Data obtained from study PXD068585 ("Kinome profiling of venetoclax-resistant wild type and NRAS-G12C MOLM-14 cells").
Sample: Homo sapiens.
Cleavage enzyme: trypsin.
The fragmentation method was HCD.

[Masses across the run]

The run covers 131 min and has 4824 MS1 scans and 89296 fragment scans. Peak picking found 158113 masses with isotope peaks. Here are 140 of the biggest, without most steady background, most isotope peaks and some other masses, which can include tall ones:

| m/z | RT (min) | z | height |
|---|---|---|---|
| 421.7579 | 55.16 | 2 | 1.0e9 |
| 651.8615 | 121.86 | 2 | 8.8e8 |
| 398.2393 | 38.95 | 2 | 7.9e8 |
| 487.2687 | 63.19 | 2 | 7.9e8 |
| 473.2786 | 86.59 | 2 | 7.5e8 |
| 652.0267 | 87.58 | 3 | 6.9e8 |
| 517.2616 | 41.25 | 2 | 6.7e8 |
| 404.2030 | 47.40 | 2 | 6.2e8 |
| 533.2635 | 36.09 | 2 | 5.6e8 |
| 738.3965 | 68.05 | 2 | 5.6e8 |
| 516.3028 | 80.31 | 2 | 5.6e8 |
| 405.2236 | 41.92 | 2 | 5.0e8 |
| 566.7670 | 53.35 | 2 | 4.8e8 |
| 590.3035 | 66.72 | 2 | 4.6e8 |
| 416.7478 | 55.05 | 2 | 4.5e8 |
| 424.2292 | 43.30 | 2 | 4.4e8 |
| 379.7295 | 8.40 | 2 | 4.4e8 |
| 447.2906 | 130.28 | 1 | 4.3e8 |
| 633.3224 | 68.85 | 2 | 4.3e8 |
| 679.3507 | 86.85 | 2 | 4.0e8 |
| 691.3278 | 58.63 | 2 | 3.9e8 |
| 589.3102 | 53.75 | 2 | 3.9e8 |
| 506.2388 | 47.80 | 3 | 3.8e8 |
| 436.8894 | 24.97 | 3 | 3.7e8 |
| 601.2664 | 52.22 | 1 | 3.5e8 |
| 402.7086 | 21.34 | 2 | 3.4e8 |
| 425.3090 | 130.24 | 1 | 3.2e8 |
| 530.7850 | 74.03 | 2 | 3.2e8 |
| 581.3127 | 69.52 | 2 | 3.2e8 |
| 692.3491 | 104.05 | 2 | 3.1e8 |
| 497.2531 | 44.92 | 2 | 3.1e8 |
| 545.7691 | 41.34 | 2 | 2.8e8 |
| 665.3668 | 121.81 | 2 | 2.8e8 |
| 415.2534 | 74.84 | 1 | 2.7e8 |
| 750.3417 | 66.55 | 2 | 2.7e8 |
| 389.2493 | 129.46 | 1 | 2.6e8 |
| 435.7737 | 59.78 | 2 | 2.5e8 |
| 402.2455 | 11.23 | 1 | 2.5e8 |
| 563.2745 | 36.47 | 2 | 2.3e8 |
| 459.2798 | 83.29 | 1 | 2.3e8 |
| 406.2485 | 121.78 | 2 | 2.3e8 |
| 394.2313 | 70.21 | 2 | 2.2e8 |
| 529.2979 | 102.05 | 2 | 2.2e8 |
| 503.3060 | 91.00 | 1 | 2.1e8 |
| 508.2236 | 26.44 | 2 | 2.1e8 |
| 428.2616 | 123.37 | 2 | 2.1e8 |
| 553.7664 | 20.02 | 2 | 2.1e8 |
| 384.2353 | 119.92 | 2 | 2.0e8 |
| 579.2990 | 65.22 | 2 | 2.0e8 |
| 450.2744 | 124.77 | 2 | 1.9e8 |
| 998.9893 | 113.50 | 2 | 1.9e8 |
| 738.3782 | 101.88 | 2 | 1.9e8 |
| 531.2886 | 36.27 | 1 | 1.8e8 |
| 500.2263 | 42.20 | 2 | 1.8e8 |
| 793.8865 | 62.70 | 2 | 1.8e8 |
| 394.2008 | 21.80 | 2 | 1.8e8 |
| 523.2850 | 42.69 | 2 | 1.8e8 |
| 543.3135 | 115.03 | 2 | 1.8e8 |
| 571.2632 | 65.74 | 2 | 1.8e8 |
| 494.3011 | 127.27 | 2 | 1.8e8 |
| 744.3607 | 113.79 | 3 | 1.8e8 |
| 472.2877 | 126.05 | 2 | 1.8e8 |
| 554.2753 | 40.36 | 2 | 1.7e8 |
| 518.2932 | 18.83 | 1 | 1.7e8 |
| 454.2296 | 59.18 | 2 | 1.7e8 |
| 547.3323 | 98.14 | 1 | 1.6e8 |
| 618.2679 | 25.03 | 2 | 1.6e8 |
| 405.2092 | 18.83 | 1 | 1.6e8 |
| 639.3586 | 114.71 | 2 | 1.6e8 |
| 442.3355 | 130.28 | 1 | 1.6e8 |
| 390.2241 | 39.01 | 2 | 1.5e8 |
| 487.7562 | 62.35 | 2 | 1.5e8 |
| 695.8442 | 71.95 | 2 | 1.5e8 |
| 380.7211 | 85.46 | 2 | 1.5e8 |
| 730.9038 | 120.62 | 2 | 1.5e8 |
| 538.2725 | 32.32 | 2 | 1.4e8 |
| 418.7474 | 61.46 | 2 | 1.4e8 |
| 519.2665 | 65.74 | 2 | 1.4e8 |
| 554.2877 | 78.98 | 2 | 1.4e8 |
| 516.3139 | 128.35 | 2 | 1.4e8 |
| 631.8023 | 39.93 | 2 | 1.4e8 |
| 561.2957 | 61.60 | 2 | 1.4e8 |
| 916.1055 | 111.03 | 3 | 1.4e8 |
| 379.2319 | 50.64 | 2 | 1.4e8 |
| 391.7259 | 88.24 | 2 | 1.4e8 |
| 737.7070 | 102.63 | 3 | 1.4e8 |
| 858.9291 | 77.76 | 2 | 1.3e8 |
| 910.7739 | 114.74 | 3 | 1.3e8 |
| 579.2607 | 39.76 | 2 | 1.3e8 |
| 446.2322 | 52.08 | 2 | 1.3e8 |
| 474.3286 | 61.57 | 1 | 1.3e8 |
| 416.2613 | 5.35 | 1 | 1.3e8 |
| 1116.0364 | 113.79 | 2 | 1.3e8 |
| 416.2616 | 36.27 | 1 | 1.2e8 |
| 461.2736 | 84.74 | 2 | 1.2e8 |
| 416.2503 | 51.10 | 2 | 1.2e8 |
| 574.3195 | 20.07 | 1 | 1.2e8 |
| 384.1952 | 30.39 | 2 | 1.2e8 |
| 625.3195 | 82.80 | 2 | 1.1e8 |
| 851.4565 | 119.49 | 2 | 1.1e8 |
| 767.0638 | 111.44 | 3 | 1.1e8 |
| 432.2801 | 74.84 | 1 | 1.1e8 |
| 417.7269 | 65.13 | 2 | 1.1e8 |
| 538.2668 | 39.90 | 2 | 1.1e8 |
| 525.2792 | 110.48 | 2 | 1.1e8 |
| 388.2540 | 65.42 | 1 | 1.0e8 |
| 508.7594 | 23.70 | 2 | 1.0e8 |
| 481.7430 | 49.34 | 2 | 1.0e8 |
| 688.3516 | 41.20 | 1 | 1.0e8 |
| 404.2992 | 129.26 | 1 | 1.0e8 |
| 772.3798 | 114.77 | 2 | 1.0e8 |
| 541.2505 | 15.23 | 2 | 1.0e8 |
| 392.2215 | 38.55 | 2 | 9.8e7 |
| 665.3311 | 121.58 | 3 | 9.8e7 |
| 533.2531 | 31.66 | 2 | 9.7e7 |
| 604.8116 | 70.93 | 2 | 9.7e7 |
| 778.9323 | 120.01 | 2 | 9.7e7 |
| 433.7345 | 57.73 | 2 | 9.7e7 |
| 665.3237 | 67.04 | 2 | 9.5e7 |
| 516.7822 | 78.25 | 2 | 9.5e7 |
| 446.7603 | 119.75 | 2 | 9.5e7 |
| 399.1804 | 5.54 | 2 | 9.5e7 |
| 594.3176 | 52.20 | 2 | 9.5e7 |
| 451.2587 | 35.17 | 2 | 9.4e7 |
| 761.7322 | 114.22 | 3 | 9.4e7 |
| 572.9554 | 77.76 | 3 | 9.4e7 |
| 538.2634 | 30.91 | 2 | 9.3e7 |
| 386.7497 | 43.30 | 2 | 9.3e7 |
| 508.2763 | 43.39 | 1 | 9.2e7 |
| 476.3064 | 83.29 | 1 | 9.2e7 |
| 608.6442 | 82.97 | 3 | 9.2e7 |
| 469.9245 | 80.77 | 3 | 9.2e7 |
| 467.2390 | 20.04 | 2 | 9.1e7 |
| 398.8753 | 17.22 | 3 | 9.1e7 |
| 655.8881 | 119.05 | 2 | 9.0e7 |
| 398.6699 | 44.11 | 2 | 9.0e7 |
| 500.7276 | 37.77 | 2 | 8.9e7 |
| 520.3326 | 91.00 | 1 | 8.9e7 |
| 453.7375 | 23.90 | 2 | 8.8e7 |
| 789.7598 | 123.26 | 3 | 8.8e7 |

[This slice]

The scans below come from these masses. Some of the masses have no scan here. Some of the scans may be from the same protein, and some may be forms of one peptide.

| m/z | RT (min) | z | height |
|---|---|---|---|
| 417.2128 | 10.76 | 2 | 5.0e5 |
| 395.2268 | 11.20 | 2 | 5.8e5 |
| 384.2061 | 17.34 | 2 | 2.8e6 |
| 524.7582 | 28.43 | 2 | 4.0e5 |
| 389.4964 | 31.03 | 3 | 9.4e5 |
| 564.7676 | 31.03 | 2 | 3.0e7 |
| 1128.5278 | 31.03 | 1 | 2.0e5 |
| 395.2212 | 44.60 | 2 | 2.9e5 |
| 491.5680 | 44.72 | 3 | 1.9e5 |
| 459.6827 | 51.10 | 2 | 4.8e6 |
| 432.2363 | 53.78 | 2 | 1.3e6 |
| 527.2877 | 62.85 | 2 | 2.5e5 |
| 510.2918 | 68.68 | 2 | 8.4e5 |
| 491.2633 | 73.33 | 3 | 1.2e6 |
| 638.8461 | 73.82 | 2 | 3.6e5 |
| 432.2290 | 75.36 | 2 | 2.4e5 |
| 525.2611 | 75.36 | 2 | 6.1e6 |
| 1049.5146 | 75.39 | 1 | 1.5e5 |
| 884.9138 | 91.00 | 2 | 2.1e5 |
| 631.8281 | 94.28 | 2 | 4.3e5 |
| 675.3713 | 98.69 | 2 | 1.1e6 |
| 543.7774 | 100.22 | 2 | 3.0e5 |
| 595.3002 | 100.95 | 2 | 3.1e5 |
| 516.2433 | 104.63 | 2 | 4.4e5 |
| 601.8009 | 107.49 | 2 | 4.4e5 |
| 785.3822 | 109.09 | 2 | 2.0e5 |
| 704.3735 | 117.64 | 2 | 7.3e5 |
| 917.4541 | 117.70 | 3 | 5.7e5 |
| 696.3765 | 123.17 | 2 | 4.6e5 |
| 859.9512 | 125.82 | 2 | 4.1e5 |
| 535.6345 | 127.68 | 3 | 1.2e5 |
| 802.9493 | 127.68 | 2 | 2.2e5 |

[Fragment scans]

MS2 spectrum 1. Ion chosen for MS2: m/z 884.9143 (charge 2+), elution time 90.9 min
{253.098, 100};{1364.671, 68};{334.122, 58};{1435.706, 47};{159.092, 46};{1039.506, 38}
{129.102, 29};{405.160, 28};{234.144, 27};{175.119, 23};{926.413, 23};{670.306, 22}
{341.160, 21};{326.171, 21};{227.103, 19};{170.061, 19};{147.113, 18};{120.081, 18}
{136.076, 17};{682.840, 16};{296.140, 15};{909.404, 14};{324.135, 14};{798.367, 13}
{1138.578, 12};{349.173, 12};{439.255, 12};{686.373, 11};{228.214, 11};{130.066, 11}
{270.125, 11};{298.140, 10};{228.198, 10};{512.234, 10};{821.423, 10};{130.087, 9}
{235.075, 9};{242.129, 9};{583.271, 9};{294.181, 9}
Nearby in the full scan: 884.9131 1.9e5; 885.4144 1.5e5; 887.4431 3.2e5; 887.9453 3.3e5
Annotated peaks:
y1: 147.11
y2: 234.14
y3: 349.17
y4: 512.23
y5: 583.27
y6: 670.31
y7: 798.37
y8: 926.41
y9: 1039.51
y10: 1138.58
y12: 1364.67
y12++: 682.84
y13: 1435.71
b2: 334.12
b3: 405.16
y1-H2O: 129.10
y1-NH3: 130.09
y8-NH3: 909.40
b2-CH4SO: 270.13
b3-CH4SO: 341.16
int(PE): 227.10
int(APE): 298.14
int(PEV): 326.17
int(PEVI): 439.26
Y immonium: 136.08
W immonium: 159.09
Best match: WM[Oxidation]APEVIQQSAYDSK (prob. 90%); or W[Oxidation]MAPEVIQQSAYDSK (prob. 10%)
Positional isomers that this scan does not fully resolve.
Protein: Serine/threonine-protein kinase 26 (STK26, Q9P289)

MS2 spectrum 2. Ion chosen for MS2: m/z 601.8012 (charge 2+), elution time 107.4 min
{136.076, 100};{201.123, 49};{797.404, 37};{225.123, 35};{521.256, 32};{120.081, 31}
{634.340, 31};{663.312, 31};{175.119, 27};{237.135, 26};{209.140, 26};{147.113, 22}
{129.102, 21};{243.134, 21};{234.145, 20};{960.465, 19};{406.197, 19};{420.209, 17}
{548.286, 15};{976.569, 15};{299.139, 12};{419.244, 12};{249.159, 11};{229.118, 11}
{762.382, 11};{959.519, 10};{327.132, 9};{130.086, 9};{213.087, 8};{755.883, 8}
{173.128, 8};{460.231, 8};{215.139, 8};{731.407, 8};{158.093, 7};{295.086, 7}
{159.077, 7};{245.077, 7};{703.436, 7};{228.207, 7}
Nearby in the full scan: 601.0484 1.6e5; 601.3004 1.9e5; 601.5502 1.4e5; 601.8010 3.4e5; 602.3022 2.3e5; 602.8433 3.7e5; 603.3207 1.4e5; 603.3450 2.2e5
Annotated peaks:
y1: 147.11
y2: 234.15
y4: 420.21
y5: 521.26
y6: 634.34
y7: 797.40
y8: 960.47
b2: 243.13
b3: 406.20
y1-H2O: 129.10
y1-NH3: 130.09
b2-H2O: 225.12
a2: 215.14
int(TG): 159.08
int(YY-CO): 299.14
int(YY): 327.13
Y immonium: 136.08
Best match: [Acetyl]-SIYYITGESK (prob. 90%)
Protein: Heat shock protein HSP 90-beta (HSP90AB1, P08238) (or a close relative)

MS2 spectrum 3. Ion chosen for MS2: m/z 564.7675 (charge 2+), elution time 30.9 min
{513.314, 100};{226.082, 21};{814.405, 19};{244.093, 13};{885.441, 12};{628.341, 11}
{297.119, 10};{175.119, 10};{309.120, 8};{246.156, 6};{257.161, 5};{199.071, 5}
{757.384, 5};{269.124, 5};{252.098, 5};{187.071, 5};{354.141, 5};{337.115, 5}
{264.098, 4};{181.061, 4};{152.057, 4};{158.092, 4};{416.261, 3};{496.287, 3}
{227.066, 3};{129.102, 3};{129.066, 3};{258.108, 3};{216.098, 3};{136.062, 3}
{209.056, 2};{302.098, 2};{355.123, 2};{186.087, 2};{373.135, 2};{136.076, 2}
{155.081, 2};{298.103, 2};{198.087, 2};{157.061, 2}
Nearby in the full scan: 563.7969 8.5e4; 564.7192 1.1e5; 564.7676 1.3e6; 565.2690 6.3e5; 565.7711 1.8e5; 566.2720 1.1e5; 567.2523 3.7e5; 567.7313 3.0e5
Annotated peaks:
y1: 175.12
y2: 246.16
y4: 416.26
y5: 513.31
y5++: 257.16
y6: 628.34
y7: 757.38
y8: 814.41
y9: 885.44
b2: 244.09
y1-NH3: 158.09
y5-NH3: 496.29
b2-H2O: 226.08
b2-NH3: 227.07
b3-H2O: 297.12
b3-NH3: 298.10
b4-H2O: 354.14
b4-NH3: 355.12
a2: 216.10
int(AG): 129.07
int(PG): 155.08
int(NA): 186.09
int(GE): 187.07
int(AGE): 258.11
int(GED): 302.10
int(AGED): 373.14
Best match: ENAGEDPGLAR (prob. 99%)
Protein: Dermcidin (DCD, P81605), a common contaminant

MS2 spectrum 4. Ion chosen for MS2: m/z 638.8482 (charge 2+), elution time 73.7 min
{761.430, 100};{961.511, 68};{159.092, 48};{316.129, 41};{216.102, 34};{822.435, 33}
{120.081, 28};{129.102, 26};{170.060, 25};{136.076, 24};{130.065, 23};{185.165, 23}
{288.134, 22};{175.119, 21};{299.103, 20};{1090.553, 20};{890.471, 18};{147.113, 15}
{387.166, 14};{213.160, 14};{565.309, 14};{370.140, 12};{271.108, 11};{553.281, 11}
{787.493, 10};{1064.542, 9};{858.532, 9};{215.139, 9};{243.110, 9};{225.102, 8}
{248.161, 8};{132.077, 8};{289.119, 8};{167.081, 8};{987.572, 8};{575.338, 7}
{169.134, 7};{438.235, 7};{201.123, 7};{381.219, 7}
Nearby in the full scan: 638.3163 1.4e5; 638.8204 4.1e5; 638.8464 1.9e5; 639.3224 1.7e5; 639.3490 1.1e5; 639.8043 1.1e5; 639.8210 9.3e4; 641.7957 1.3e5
Annotated peaks:
y1: 147.11
y2: 248.16
y5: 575.34
y7: 787.49
y8: 858.53
y9: 987.57
y1-H2O: 129.10
Best match: AAM[Oxidation]EALVVEVTK (prob. 80%)
Protein: ATP-dependent RNA helicase A (DHX9, Q08211), if the peptide is right
Another precursor seems to contribute: WEAEPVYVQR, 2+, precursor 638.82. Ions: y1 175.12, b2 316.13, b3 387.17, y4 565.31, y6 761.43, y7 890.47, y8 961.51, y9 1090.55

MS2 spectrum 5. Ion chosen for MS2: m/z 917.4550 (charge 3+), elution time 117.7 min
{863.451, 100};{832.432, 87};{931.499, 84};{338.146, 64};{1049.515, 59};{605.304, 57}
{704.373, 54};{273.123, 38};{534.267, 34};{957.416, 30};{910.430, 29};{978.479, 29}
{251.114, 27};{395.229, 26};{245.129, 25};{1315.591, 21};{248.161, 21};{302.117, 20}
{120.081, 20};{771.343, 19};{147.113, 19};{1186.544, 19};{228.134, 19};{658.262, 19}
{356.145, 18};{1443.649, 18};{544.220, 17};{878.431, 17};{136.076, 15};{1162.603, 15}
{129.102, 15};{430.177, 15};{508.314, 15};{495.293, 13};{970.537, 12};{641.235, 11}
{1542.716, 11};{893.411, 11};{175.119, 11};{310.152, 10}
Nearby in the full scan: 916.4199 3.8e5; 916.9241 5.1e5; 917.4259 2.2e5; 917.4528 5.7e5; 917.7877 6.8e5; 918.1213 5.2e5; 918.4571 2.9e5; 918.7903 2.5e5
Annotated peaks:
y1: 147.11
y2: 248.16
y3: 395.23
y4: 508.31
y7: 863.45
y8: 978.48
y9: 1049.52
y10: 1162.60
y16++: 910.43
b2: 251.11
b3: 338.15
b5: 534.27
b6: 605.30
b7: 704.37
b8: 832.43
b9: 931.50
y1-H2O: 129.10
b17-NH3++: 878.43
a3: 310.15
int(VQ): 228.13
int(PGM[Oxidation]): 302.12
int(PEE): 356.15
int(PGM[Oxidation]Q): 430.18
int(PVAVQ): 495.29
int(PGM[Oxidation]QN): 544.22
int(PGM[Oxidation]QNN): 658.26
F immonium: 120.08
Best match: [Acetyl]-AHSPVAVQVPGM[Oxidation]QNNIADPEELFTK (prob. 99%)
Protein: Serine/threonine-protein kinase 26 (STK26, Q9P289)

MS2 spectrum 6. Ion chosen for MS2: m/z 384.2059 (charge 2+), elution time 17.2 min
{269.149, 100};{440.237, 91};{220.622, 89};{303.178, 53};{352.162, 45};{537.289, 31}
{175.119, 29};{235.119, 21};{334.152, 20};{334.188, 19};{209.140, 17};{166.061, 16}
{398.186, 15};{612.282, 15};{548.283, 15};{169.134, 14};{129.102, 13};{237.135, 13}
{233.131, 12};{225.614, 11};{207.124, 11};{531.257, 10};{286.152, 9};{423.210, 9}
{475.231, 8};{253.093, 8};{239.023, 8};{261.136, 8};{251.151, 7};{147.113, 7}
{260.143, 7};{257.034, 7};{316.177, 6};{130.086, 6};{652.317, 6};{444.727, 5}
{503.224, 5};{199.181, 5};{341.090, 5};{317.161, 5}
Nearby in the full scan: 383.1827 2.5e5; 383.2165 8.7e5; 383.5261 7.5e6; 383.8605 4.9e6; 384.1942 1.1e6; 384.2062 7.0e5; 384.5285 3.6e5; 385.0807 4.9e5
Annotated peaks: none made
Best match: unidentified

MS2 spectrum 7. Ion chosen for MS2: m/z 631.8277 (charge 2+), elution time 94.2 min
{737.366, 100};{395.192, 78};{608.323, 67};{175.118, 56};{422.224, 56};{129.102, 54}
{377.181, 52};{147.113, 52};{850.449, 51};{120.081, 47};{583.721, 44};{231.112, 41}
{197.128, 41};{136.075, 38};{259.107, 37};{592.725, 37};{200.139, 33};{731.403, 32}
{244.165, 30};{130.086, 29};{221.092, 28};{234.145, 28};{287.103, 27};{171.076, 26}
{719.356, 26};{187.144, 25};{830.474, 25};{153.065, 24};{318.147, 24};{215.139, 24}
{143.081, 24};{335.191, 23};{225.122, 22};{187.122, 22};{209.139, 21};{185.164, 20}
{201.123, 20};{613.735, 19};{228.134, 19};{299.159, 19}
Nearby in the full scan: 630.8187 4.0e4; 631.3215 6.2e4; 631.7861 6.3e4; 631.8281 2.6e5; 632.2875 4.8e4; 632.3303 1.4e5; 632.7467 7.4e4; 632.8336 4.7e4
Annotated peaks:
y1: 147.11
y2: 234.15
y3: 335.19
y4: 422.22
y6: 608.32
y7: 737.37
y8: 850.45
b2: 225.12
y1-H2O: 129.10
y1-NH3: 130.09
y7-H2O: 719.36
b4-H2O: 395.19
a2: 197.13
Best match: [Gln->pyro-Glu]-QISTLESVSTSK (prob. 99%)
Protein: E3 UFM1-protein ligase 1 (UFL1, O94874)

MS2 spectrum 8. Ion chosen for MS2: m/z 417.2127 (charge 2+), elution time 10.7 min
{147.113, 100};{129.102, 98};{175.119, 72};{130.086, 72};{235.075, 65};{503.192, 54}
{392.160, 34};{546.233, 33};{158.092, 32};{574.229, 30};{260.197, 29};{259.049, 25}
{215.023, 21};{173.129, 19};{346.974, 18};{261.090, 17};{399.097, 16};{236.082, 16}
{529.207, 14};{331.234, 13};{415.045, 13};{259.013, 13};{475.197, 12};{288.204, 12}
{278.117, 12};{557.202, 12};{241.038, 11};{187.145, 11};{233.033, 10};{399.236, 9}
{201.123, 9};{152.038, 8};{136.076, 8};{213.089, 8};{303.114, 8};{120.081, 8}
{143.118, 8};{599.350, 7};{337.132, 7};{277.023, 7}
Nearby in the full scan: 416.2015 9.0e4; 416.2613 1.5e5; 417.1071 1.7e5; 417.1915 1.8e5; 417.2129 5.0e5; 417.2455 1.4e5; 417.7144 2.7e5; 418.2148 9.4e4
Annotated peaks: none made
Best match: no peptide assigned

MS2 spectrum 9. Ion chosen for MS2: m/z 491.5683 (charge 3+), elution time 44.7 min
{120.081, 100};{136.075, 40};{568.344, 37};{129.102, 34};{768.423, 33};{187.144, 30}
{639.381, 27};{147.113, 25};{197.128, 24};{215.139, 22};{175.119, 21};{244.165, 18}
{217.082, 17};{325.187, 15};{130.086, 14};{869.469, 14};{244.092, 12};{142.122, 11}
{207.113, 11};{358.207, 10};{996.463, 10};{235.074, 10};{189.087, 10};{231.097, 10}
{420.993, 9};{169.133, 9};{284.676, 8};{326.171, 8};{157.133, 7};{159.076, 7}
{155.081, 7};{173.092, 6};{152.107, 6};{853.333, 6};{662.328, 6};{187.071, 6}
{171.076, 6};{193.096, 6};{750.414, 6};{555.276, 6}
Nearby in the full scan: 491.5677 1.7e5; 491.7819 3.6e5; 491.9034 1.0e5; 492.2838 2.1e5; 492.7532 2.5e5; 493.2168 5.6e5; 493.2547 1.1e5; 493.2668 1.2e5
Annotated peaks:
y1: 147.11
y8: 996.46
y9++: 555.28
y1-H2O: 129.10
y1-NH3: 130.09
a2: 207.11
F immonium: 120.08
Y immonium: 136.08
Best match: FSELAEDKENYK (prob. 80%)
Protein: Heat shock protein HSP 90-beta (HSP90AB1, P08238), if the peptide is right

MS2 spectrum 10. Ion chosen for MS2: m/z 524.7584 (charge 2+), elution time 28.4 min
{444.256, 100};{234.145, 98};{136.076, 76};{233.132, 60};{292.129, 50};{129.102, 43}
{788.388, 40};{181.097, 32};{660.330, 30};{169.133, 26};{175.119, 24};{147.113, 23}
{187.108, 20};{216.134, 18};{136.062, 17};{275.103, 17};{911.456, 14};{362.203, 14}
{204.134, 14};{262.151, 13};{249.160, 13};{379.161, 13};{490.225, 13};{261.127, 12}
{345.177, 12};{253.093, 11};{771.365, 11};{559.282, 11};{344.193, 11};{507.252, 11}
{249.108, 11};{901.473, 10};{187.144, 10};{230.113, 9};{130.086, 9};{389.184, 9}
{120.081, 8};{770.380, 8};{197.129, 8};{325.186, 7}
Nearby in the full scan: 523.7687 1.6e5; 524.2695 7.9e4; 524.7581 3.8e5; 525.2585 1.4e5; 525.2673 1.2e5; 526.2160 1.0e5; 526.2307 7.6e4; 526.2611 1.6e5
Annotated peaks:
y1: 175.12
y4: 444.26
y5: 559.28
y6: 660.33
y7: 788.39
y8: 901.47
b2: 261.13
b3: 389.18
y7-H2O: 770.38
y7-NH3: 771.37
b2-CH4SO: 197.13
b3-CH4SO: 325.19
a2: 233.13
Best match: M[Oxidation]LQTDPTAR (prob. 99%)
Protein: Serine/threonine-protein kinase PLK1 (PLK1, P53350)

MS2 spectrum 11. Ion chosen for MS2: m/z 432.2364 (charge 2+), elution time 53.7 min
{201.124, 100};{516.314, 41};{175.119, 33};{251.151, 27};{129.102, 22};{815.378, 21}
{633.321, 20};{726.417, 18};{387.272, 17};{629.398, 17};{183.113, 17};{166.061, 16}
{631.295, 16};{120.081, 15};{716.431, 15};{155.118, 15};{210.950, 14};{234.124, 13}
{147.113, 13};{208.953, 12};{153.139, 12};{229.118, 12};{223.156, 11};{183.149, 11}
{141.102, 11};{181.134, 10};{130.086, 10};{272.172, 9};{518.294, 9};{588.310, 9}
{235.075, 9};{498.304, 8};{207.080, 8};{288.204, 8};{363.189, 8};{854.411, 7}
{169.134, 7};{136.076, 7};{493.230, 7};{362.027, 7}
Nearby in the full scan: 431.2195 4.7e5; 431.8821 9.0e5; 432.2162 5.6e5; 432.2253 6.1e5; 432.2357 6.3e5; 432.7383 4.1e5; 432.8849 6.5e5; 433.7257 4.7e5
Annotated peaks:
y1: 175.12
y2: 288.20
y3: 387.27
y4: 516.31
b2: 201.12
y4-H2O: 498.30
b2-H2O: 183.11
Best match: LSM[Oxidation]EVLR (prob. 75%); or M[Oxidation]LSEVLR (prob. 25%)
Another sequence also explains some of the peaks.
Protein: Solute carrier family 22 member 6 (SLC22A6, Q4U2R8), if the peptide is right

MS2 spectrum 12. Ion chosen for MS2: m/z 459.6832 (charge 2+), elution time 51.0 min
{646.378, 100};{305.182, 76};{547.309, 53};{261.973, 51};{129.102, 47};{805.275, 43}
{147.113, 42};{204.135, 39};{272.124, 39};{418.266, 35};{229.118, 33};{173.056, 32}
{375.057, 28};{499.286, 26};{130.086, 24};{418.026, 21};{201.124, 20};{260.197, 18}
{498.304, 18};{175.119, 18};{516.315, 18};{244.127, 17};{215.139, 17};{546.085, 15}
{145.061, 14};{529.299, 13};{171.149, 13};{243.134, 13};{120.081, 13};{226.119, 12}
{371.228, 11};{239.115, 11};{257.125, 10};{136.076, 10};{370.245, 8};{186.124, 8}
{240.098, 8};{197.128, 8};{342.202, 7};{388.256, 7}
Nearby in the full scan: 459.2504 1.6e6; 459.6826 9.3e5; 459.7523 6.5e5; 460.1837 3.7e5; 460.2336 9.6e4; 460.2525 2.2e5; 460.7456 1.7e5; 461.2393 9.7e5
Annotated peaks: none made
Best match: no peptide assigned

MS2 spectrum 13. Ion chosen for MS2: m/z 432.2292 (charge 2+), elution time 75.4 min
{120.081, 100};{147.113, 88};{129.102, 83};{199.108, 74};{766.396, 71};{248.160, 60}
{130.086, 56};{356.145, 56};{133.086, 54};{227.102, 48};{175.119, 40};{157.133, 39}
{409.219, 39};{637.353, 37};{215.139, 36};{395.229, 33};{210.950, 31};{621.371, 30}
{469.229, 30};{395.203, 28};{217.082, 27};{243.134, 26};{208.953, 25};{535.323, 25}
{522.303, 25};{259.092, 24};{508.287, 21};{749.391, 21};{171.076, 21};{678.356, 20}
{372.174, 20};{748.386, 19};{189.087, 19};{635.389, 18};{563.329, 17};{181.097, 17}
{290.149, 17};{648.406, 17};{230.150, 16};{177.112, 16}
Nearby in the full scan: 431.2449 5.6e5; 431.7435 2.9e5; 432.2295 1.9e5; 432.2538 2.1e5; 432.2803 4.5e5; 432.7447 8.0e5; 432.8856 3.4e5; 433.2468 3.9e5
Relative to scan 5, this peptide measures about 1886.90 Da lighter. Recurring here: that scan's y1, y2 and y3.
Annotated peaks:
y1: 147.11
y2: 248.16
y3: 395.23
y5: 637.35
y6: 766.40
b2: 227.10
b3: 356.15
b4: 469.23
y1-H2O: 129.10
y1-NH3: 130.09
y2-H2O: 230.15
y6-H2O: 748.39
a2: 199.11
int(EL-CO): 215.14
int(EL): 243.13
int(EE): 259.09
int(EEL): 372.17
F immonium: 120.08
Best match: PEELFTK (prob. 99%)
Protein: Serine/threonine-protein kinase 26 (STK26, Q9P289) (or a close relative)

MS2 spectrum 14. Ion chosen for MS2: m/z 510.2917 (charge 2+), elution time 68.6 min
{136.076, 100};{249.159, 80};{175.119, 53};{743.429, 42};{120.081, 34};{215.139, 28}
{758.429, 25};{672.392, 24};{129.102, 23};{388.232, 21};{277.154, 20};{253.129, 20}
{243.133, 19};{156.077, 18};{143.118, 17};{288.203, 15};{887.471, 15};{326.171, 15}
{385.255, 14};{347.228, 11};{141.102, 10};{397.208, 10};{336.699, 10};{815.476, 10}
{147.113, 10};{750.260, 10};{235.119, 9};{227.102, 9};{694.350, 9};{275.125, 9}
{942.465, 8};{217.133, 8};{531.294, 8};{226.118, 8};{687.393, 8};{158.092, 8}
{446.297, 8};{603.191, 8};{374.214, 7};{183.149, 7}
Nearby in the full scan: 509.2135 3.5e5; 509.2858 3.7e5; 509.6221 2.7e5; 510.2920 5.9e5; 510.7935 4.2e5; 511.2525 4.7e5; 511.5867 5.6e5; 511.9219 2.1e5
Annotated peaks:
y1: 147.11
y3: 347.23
y4: 446.30
y6: 672.39
y6++: 336.70
y7: 743.43
b2: 277.15
y1-H2O: 129.10
y4-NH3++: 215.14
a2: 249.16
int(PE): 227.10
int(PEV): 326.17
int(APEV): 397.21
Y immonium: 136.08
Best match: YIAPEVLSK (prob. 99%)
Protein: Serine/threonine-protein kinase PLK1 (PLK1, P53350)

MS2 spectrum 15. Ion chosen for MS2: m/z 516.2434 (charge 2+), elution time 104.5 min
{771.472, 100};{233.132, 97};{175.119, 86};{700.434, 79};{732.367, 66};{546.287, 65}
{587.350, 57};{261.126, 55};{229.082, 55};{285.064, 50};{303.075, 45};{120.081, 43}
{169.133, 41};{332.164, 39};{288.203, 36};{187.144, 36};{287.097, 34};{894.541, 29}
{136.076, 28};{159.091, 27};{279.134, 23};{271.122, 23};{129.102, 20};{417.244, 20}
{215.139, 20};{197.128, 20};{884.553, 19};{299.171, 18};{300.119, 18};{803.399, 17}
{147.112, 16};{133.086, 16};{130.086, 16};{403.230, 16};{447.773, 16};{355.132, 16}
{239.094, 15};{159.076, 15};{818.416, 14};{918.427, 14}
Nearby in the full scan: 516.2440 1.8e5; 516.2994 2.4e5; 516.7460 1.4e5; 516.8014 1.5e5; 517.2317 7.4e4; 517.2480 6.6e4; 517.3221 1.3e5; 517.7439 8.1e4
Annotated peaks:
y1: 175.12
y2: 288.20
y3: 417.24
y4: 546.29
y5: 732.37
y6: 803.40
y7: 918.43
b2: 229.08
b3: 300.12
W immonium: 159.09
Best match: [Acetyl]-ADAWEEIR (prob. 99%)
Protein: E3 UFM1-protein ligase 1 (UFL1, O94874)
Another precursor seems to contribute: M[Oxidation]LALALLDR, 2+, precursor 516.30. Ions: b2 261.13, b3 332.16, y3 403.23, y5 587.35, y6 700.43, y7 771.47, y8 884.55

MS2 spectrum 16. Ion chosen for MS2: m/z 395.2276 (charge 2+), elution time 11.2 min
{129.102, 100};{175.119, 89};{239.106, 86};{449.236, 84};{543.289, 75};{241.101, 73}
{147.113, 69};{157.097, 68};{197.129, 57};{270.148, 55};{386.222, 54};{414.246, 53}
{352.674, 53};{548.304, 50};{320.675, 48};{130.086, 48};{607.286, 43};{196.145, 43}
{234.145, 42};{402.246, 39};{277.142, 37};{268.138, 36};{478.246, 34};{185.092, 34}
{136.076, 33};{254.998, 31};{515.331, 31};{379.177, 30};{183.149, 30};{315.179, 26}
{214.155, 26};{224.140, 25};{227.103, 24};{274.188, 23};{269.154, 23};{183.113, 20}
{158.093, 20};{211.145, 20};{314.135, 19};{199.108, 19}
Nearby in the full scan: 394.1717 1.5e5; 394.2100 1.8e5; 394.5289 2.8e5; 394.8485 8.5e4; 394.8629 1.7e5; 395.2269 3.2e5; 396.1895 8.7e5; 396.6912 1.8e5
Annotated peaks:
y1: 147.11
y2: 234.15
y4: 449.24
y5: 548.30
y1-H2O: 129.10
y1-NH3: 130.09
b2-H2O: 224.14
a2: 214.16
precursor-H2O++: 386.22
Best match: QLVSQSK (prob. 98%)
Protein: E3 UFM1-protein ligase 1 (UFL1, O94874)
Another precursor seems to contribute: SPEVGM[Oxidation]R, 2+, precursor 396.19. Ions: y1 175.12, b2 185.09, b3 314.14, y3 379.18, y4 478.25, y5 607.29

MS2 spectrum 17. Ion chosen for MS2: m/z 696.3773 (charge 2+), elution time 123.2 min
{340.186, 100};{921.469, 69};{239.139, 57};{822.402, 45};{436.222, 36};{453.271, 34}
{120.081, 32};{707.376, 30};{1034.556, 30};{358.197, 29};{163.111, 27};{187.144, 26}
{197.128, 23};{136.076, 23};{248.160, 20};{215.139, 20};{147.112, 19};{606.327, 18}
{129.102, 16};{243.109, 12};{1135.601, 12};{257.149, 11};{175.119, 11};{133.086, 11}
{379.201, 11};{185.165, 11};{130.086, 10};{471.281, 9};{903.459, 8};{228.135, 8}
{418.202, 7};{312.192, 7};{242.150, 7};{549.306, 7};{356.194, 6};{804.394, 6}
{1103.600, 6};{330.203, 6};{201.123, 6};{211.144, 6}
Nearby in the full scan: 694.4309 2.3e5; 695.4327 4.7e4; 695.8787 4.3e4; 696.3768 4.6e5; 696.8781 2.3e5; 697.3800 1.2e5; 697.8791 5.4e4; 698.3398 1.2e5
Annotated peaks:
y1: 147.11
y2: 248.16
y3: 379.20
y4: 436.22
y5: 549.31
y6: 606.33
y7: 707.38
y8: 822.40
y9: 921.47
y10: 1034.56
y11: 1135.60
b2: 257.15
b3: 358.20
b4: 471.28
y1-H2O: 129.10
y1-NH3: 130.09
y8-H2O: 804.39
y9-H2O: 903.46
b2-H2O: 239.14
b3-H2O: 340.19
b4-H2O: 453.27
a3: 330.20
int(LT-CO): 187.14
int(LT-H2O): 197.13
int(LT): 215.14
int(GIG): 228.14
Best match: [Acetyl]-TLTIVDTGIGMTK (prob. 45%); or [Acetyl]-TLTLVDTGIGMTK (prob. 45%)
These differ only by I and L, which have the same mass.
Protein: Heat shock protein HSP 90-beta (HSP90AB1, P08238) (or a close relative)

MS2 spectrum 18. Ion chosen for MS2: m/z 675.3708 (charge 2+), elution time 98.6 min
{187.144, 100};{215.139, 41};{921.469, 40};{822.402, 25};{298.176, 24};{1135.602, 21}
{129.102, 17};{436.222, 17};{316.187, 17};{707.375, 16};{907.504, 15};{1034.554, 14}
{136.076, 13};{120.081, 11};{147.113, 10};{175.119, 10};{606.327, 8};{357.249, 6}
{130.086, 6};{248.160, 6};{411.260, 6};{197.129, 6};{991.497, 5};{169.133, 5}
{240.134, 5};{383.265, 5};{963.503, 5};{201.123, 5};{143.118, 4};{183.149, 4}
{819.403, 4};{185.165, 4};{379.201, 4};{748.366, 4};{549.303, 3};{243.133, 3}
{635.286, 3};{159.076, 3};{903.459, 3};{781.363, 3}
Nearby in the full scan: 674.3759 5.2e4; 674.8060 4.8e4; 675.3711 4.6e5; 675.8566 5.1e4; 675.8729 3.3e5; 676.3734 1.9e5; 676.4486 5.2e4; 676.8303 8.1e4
Annotated peaks:
y1: 147.11
y2: 248.16
y3: 379.20
y4: 436.22
y5: 549.30
y6: 606.33
y7: 707.38
y8: 822.40
y9: 921.47
y10: 1034.55
y11: 1135.60
b2: 215.14
b3: 316.19
y1-H2O: 129.10
y1-NH3: 130.09
y9-H2O: 903.46
b2-H2O: 197.13
b3-H2O: 298.18
b4-H2O: 411.26
a2: 187.14
int(TG): 159.08
Best match: TLTIVDTGIGMTK (prob. 50%); or TLTLVDTGIGMTK (prob. 50%)
These differ only by I and L, which have the same mass.
Protein: Heat shock protein HSP 90-beta (HSP90AB1, P08238) (or a close relative)

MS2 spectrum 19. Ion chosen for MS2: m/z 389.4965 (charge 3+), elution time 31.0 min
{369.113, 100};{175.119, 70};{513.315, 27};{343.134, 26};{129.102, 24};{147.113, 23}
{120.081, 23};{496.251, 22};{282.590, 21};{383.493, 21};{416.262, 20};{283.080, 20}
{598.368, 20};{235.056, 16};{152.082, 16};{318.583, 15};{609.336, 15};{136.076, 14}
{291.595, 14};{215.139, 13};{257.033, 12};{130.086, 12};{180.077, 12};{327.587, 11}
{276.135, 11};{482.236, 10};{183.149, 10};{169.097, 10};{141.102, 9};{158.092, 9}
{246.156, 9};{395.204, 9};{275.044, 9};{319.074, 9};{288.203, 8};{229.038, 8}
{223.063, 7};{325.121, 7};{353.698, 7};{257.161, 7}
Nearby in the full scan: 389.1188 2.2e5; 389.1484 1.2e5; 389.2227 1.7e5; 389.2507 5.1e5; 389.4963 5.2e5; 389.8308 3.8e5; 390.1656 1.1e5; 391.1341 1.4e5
Annotated peaks:
y1: 175.12
y2: 246.16
y4: 416.26
y5: 513.32
y5++: 257.16
y1-NH3: 158.09
precursor-H2O+++: 383.49
Best match: ENAGEDPGLAR with a calcium ion in place of two protons (+37.947 Da) (unlocalised) (prob. 40%)
Protein: Dermcidin (DCD, P81605), a common contaminant, if the peptide is right

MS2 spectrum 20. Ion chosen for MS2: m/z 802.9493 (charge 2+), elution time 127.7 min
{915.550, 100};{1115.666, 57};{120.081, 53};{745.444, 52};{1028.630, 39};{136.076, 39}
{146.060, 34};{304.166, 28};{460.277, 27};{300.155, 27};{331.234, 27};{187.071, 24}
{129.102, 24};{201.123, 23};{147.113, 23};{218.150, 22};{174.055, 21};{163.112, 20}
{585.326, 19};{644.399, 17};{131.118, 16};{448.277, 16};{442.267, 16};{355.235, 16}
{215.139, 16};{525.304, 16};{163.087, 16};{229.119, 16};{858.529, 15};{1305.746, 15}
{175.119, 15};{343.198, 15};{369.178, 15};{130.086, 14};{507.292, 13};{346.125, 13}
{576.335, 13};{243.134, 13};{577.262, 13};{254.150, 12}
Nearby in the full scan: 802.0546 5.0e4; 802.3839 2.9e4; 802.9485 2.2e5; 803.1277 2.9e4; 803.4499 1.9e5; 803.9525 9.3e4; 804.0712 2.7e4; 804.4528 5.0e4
Annotated peaks:
y1: 147.11
y2: 218.15
y3: 331.23
y4: 460.28
y6: 644.40
y7: 745.44
y8: 858.53
y9: 915.55
y10: 1028.63
y11: 1115.67
y12: 1305.75
b2: 187.07
b3: 300.16
b5: 577.26
y1-H2O: 129.10
y1-NH3: 130.09
y2-NH3: 201.12
y4-H2O: 442.27
int(IT): 215.14
int(DI): 229.12
int(IE): 243.13
int(IW[Trp->Kynurenin]): 304.17
int(GITA): 343.20
Best match: ADIW[Trp->Kynurenin]SLGITAIELAK (prob. 90%)
Protein: Serine/threonine-protein kinase 26 (STK26, Q9P289) (or a close relative)

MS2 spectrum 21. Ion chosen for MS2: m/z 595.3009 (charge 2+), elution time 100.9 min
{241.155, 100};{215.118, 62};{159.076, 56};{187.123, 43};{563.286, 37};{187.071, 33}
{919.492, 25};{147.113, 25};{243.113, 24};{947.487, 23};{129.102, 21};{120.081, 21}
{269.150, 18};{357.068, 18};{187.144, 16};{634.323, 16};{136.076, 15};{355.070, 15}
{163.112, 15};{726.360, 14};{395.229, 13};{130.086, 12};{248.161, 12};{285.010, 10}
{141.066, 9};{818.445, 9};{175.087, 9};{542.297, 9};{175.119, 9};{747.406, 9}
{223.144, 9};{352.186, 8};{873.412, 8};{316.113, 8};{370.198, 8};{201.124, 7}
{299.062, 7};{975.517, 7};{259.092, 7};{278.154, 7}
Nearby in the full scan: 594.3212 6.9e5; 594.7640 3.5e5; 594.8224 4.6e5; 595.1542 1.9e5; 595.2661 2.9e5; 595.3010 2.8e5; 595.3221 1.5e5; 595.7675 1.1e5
Annotated peaks: none made
Best match: none found

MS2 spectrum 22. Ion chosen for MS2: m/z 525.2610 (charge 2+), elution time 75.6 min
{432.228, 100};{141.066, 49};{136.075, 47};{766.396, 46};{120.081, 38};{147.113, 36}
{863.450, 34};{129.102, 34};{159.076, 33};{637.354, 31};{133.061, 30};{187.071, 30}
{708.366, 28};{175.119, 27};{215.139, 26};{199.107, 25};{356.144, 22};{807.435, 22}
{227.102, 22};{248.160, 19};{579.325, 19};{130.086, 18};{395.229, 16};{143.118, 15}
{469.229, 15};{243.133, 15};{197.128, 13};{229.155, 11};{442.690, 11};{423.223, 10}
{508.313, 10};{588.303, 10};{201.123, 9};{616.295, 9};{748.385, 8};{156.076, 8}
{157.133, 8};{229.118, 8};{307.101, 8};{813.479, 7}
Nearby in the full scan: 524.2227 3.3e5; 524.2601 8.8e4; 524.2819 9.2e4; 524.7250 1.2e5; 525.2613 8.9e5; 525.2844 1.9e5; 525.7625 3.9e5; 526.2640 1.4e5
Compared with scan 13, this peptide measures about 186.06 Da heavier. The two peak together, so the shorter may have broken off the longer in the ion source. Shared peaks include that scan's y1, y2, y3, y5 and y6.
Annotated peaks:
y1: 147.11
y2: 248.16
y3: 395.23
y4: 508.31
y5: 637.35
y6: 766.40
y7: 863.45
y7++: 432.23
b2: 187.07
y1-H2O: 129.10
y1-NH3: 130.09
y6-H2O: 748.39
y7-H2O++: 423.22
a2: 159.08
int(PE-CO): 199.11
int(EL-CO): 215.14
int(PE): 227.10
int(EL): 243.13
int(PEE): 356.14
int(PEEL): 469.23
int(PEELF): 616.30
F immonium: 120.08
Best match: ADPEELFTK (prob. 99%)
Protein: Serine/threonine-protein kinase 26 (STK26, Q9P289) (or a close relative)

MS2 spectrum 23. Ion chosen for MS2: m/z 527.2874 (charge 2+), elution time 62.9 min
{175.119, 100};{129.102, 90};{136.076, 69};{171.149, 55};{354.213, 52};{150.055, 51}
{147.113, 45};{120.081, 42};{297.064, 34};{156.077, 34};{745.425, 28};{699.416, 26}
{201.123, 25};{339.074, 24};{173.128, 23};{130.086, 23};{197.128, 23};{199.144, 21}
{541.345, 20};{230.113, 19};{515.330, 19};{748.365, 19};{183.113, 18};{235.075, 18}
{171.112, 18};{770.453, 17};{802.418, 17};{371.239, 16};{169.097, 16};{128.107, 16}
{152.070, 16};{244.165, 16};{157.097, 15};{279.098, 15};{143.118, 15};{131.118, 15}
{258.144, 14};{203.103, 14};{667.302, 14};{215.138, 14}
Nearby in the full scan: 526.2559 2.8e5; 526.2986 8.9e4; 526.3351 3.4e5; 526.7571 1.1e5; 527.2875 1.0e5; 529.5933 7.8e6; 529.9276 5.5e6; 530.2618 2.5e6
Annotated peaks: none made
Best match: no reliable match

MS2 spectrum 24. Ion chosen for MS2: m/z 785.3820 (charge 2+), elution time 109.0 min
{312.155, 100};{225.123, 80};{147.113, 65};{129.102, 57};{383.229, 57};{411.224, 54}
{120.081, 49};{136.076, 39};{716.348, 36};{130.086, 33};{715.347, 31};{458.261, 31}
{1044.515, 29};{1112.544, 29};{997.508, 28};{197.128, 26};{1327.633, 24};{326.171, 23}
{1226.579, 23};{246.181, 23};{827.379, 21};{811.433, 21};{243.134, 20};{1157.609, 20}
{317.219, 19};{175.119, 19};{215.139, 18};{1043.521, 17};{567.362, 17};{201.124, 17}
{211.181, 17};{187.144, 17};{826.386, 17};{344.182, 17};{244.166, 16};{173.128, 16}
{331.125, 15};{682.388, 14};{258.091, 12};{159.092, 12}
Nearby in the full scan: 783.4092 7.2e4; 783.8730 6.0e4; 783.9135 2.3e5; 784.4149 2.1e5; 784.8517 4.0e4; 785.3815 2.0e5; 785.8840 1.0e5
Annotated peaks:
y1: 147.11
y2: 246.18
y3: 317.22
y5: 567.36
y6: 682.39
y7: 811.43
y8: 997.51
y9: 1112.54
y10: 1226.58
y11: 1327.63
b2: 243.13
b3: 344.18
y1-H2O: 129.10
y1-NH3: 130.09
b2-H2O: 225.12
b3-H2O: 326.17
a2: 215.14
int(TND): 331.13
W immonium: 159.09
Best match: [Acetyl]-SLTNDWEDHLAVK (prob. 90%)
Protein: Heat shock protein HSP 90-beta (HSP90AB1, P08238) (or a close relative)

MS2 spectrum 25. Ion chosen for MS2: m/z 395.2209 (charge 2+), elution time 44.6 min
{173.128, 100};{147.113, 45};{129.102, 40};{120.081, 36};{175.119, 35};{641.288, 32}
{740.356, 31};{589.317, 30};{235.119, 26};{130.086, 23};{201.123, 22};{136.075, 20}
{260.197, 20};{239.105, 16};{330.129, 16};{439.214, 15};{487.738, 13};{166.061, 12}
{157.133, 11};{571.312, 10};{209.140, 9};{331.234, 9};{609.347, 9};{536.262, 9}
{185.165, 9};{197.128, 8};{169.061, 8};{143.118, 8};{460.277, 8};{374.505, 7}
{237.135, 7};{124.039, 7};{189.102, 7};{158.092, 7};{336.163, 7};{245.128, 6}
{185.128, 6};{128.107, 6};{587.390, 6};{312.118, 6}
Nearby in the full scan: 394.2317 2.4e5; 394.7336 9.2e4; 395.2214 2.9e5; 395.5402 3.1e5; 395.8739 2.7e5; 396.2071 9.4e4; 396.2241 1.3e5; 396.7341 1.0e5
Annotated peaks:
y1: 147.11
y2: 260.20
y3: 331.23
y4: 460.28
y5: 589.32
b2: 201.12
y1-H2O: 129.10
y1-NH3: 130.09
y5-H2O: 571.31
a2: 173.13
int(EEA-H2O): 312.12
int(EEA): 330.13
Best match: SLEEALK (prob. 90%)
Protein: Transmembrane protein 214 (TMEM214, Q6NUQ4)

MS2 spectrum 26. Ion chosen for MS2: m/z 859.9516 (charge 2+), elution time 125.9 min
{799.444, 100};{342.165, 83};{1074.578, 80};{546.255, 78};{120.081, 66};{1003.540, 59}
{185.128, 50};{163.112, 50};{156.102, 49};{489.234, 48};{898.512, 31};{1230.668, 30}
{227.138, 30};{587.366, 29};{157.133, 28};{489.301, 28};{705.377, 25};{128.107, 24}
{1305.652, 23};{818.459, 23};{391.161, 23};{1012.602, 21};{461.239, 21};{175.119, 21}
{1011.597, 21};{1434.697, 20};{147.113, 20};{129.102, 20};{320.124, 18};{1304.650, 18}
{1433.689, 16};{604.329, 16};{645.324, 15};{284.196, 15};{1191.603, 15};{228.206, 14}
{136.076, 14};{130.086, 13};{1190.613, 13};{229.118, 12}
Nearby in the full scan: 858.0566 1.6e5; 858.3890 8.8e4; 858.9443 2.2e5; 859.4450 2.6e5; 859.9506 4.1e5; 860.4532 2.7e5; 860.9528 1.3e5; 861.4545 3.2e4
Annotated peaks:
y1: 147.11
y4: 489.30
y5: 604.33
y6: 705.38
y7: 818.46
y9: 1003.54
y10: 1074.58
y12: 1230.67
b1: 156.10
b2: 227.14
b3: 342.17
b4: 489.23
b5: 546.26
b6: 645.32
y1-H2O: 129.10
y1-NH3: 130.09
a1: 128.11
a4: 461.24
int(DFG): 320.12
int(ADFG): 391.16
F immonium: 120.08
Best match: [Acetyl]-LADFGVAGQLTDTQIK (prob. 90%)
Protein: Serine/threonine-protein kinase 26 (STK26, Q9P289) (or a close relative)

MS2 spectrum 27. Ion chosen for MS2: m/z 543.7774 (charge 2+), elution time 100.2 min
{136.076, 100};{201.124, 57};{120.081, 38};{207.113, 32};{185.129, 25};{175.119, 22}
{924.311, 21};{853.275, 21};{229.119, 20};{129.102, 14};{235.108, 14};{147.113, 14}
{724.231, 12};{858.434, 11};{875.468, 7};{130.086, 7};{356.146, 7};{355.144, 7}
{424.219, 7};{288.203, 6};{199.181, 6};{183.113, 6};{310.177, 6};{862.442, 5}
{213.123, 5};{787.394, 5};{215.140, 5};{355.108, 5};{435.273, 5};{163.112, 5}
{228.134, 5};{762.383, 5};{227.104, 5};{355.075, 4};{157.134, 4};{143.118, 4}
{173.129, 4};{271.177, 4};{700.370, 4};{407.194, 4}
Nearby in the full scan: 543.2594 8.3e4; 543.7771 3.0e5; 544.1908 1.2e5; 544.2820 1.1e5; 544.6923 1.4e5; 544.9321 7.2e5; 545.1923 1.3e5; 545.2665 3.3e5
Annotated peaks:
y1: 147.11
y2: 310.18
y3: 424.22
y5: 700.37
y6: 787.39
y7: 858.43
b2: 229.12
y1-H2O: 129.10
y1-NH3: 130.09
y3-NH3: 407.19
a2: 201.12
int(LA-CO): 157.13
int(LA): 185.13
int(LN): 228.13
Y immonium: 136.08
Best match: DLASYLNYK (prob. 99%)
Protein: Transmembrane protein 214 (TMEM214, Q6NUQ4)

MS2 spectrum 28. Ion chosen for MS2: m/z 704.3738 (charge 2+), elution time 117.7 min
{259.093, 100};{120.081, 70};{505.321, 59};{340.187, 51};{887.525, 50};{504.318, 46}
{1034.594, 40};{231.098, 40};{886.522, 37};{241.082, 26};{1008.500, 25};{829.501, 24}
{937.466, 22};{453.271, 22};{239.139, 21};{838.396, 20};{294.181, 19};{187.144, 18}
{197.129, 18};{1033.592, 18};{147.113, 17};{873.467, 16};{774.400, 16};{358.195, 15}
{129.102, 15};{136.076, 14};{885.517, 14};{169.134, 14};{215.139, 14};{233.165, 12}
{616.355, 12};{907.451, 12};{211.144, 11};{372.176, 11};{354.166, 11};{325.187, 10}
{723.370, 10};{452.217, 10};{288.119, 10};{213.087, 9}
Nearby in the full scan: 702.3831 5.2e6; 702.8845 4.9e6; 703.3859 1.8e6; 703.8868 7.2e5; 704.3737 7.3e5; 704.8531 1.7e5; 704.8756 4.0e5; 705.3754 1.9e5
Annotated peaks:
y1: 147.11
y4: 452.22
y7: 723.37
y8: 838.40
y9: 937.47
b3: 358.20
y1-H2O: 129.10
y8-CH4SO: 774.40
y9-CH4SO: 873.47
b2-H2O: 239.14
b3-H2O: 340.19
b4-H2O: 453.27
Best match: [Acetyl]-TLTIVDTGIGM[Oxidation]TK (prob. 40%); or [Acetyl]-TLTLVDTGIGM[Oxidation]TK (prob. 40%)
These differ only by I and L, which have the same mass.
Protein: Heat shock protein HSP 90-beta (HSP90AB1, P08238) (or a close relative)

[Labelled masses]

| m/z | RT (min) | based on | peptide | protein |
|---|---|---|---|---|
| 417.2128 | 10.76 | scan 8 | unlabelled | - |
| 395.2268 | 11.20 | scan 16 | QLVSQSK | UFL1 |
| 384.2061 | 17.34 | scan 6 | unlabelled | - |
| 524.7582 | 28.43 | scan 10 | M[Oxidation]LQTDPTAR | PLK1 |
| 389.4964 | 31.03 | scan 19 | ENAGEDPGLAR plus a calcium ion in place of two protons (+37.947 Da), site not determined (only a guess) | DCD, a contaminant, if the peptide is right |
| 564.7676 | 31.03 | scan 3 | ENAGEDPGLAR | DCD, a contaminant |
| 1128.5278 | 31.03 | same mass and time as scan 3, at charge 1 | ENAGEDPGLAR | DCD, a contaminant |
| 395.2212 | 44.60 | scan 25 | SLEEALK | TMEM214 |
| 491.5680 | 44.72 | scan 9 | FSELAEDKENYK (uncertain) | HSP90AB1, if the peptide is right |
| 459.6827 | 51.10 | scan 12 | unlabelled | - |
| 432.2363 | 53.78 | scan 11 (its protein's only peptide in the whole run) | LSM[Oxidation]EVLR (uncertain) | SLC22A6, if the peptide is right (rests on one peptide) |
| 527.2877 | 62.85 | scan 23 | unlabelled | - |
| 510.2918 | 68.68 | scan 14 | YIAPEVLSK | PLK1 |
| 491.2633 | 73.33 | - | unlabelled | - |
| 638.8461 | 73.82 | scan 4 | AAM[Oxidation]EALVVEVTK (uncertain) | DHX9, if the peptide is right |
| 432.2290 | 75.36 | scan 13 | PEELFTK | STK26 (or a close relative) |
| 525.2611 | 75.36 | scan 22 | ADPEELFTK | STK26 (or a close relative) |
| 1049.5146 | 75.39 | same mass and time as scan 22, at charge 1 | ADPEELFTK | STK26 (or a close relative) |
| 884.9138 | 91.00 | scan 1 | WM[Oxidation]APEVIQQSAYDSK (site uncertain) | STK26 |
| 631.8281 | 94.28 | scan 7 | [Gln->pyro-Glu]-QISTLESVSTSK | UFL1 |
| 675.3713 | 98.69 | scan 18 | TLTIVDTGIGMTK (I or L uncertain) | HSP90AB1 (or a close relative) |
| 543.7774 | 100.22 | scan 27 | DLASYLNYK | TMEM214 |
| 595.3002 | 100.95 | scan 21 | unlabelled | - |
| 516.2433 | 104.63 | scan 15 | [Acetyl]-ADAWEEIR | UFL1 |
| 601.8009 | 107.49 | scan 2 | [Acetyl]-SIYYITGESK | HSP90AB1 (or a close relative) |
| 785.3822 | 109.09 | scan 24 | [Acetyl]-SLTNDWEDHLAVK | HSP90AB1 (or a close relative) |
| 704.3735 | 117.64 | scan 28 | [Acetyl]-TLTIVDTGIGM[Oxidation]TK (I or L uncertain) | HSP90AB1 (or a close relative) |
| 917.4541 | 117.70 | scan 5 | [Acetyl]-AHSPVAVQVPGM[Oxidation]QNNIADPEELFTK | STK26 |
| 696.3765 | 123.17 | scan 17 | [Acetyl]-TLTIVDTGIGMTK (I or L uncertain) | HSP90AB1 (or a close relative) |
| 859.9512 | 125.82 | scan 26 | [Acetyl]-LADFGVAGQLTDTQIK | STK26 (or a close relative) |
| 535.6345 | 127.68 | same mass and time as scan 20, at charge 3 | ADIW[Trp->Kynurenin]SLGITAIELAK | STK26 (or a close relative) |
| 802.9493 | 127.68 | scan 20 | ADIW[Trp->Kynurenin]SLGITAIELAK | STK26 (or a close relative) |

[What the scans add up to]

- Scans 1, 5, 13, 20, 22 and 26: 6 peptides of Serine/threonine-protein kinase 26 (STK26, Q9P289). These scans cover residues 2-26, 160-175 and 185-214 of its 416 residues. 4 of the peptides could also come from a close relative.
- Scans 2, 17, 18, 24 and 28: 3 peptides of Heat shock protein HSP 90-beta (HSP90AB1, P08238). These scans cover residues 83-95, 307-319 and 482-491 of its 724 residues. Each could also come from a close relative. Scan 9 may belong here too.
- Scans 7, 15 and 16: 3 peptides of E3 UFM1-protein ligase 1 (UFL1, O94874). These scans cover residues 2-9, 403-414 and 738-744 of its 794 residues.
- Scans 10 and 14: 2 peptides of Serine/threonine-protein kinase PLK1 (PLK1, P53350). These scans cover residues 217-225 and 285-293 of its 603 residues.
- Scans 25 and 27: 2 peptides of Transmembrane protein 214 (TMEM214, Q6NUQ4). These scans cover residues 110-116 and 144-152 of its 689 residues.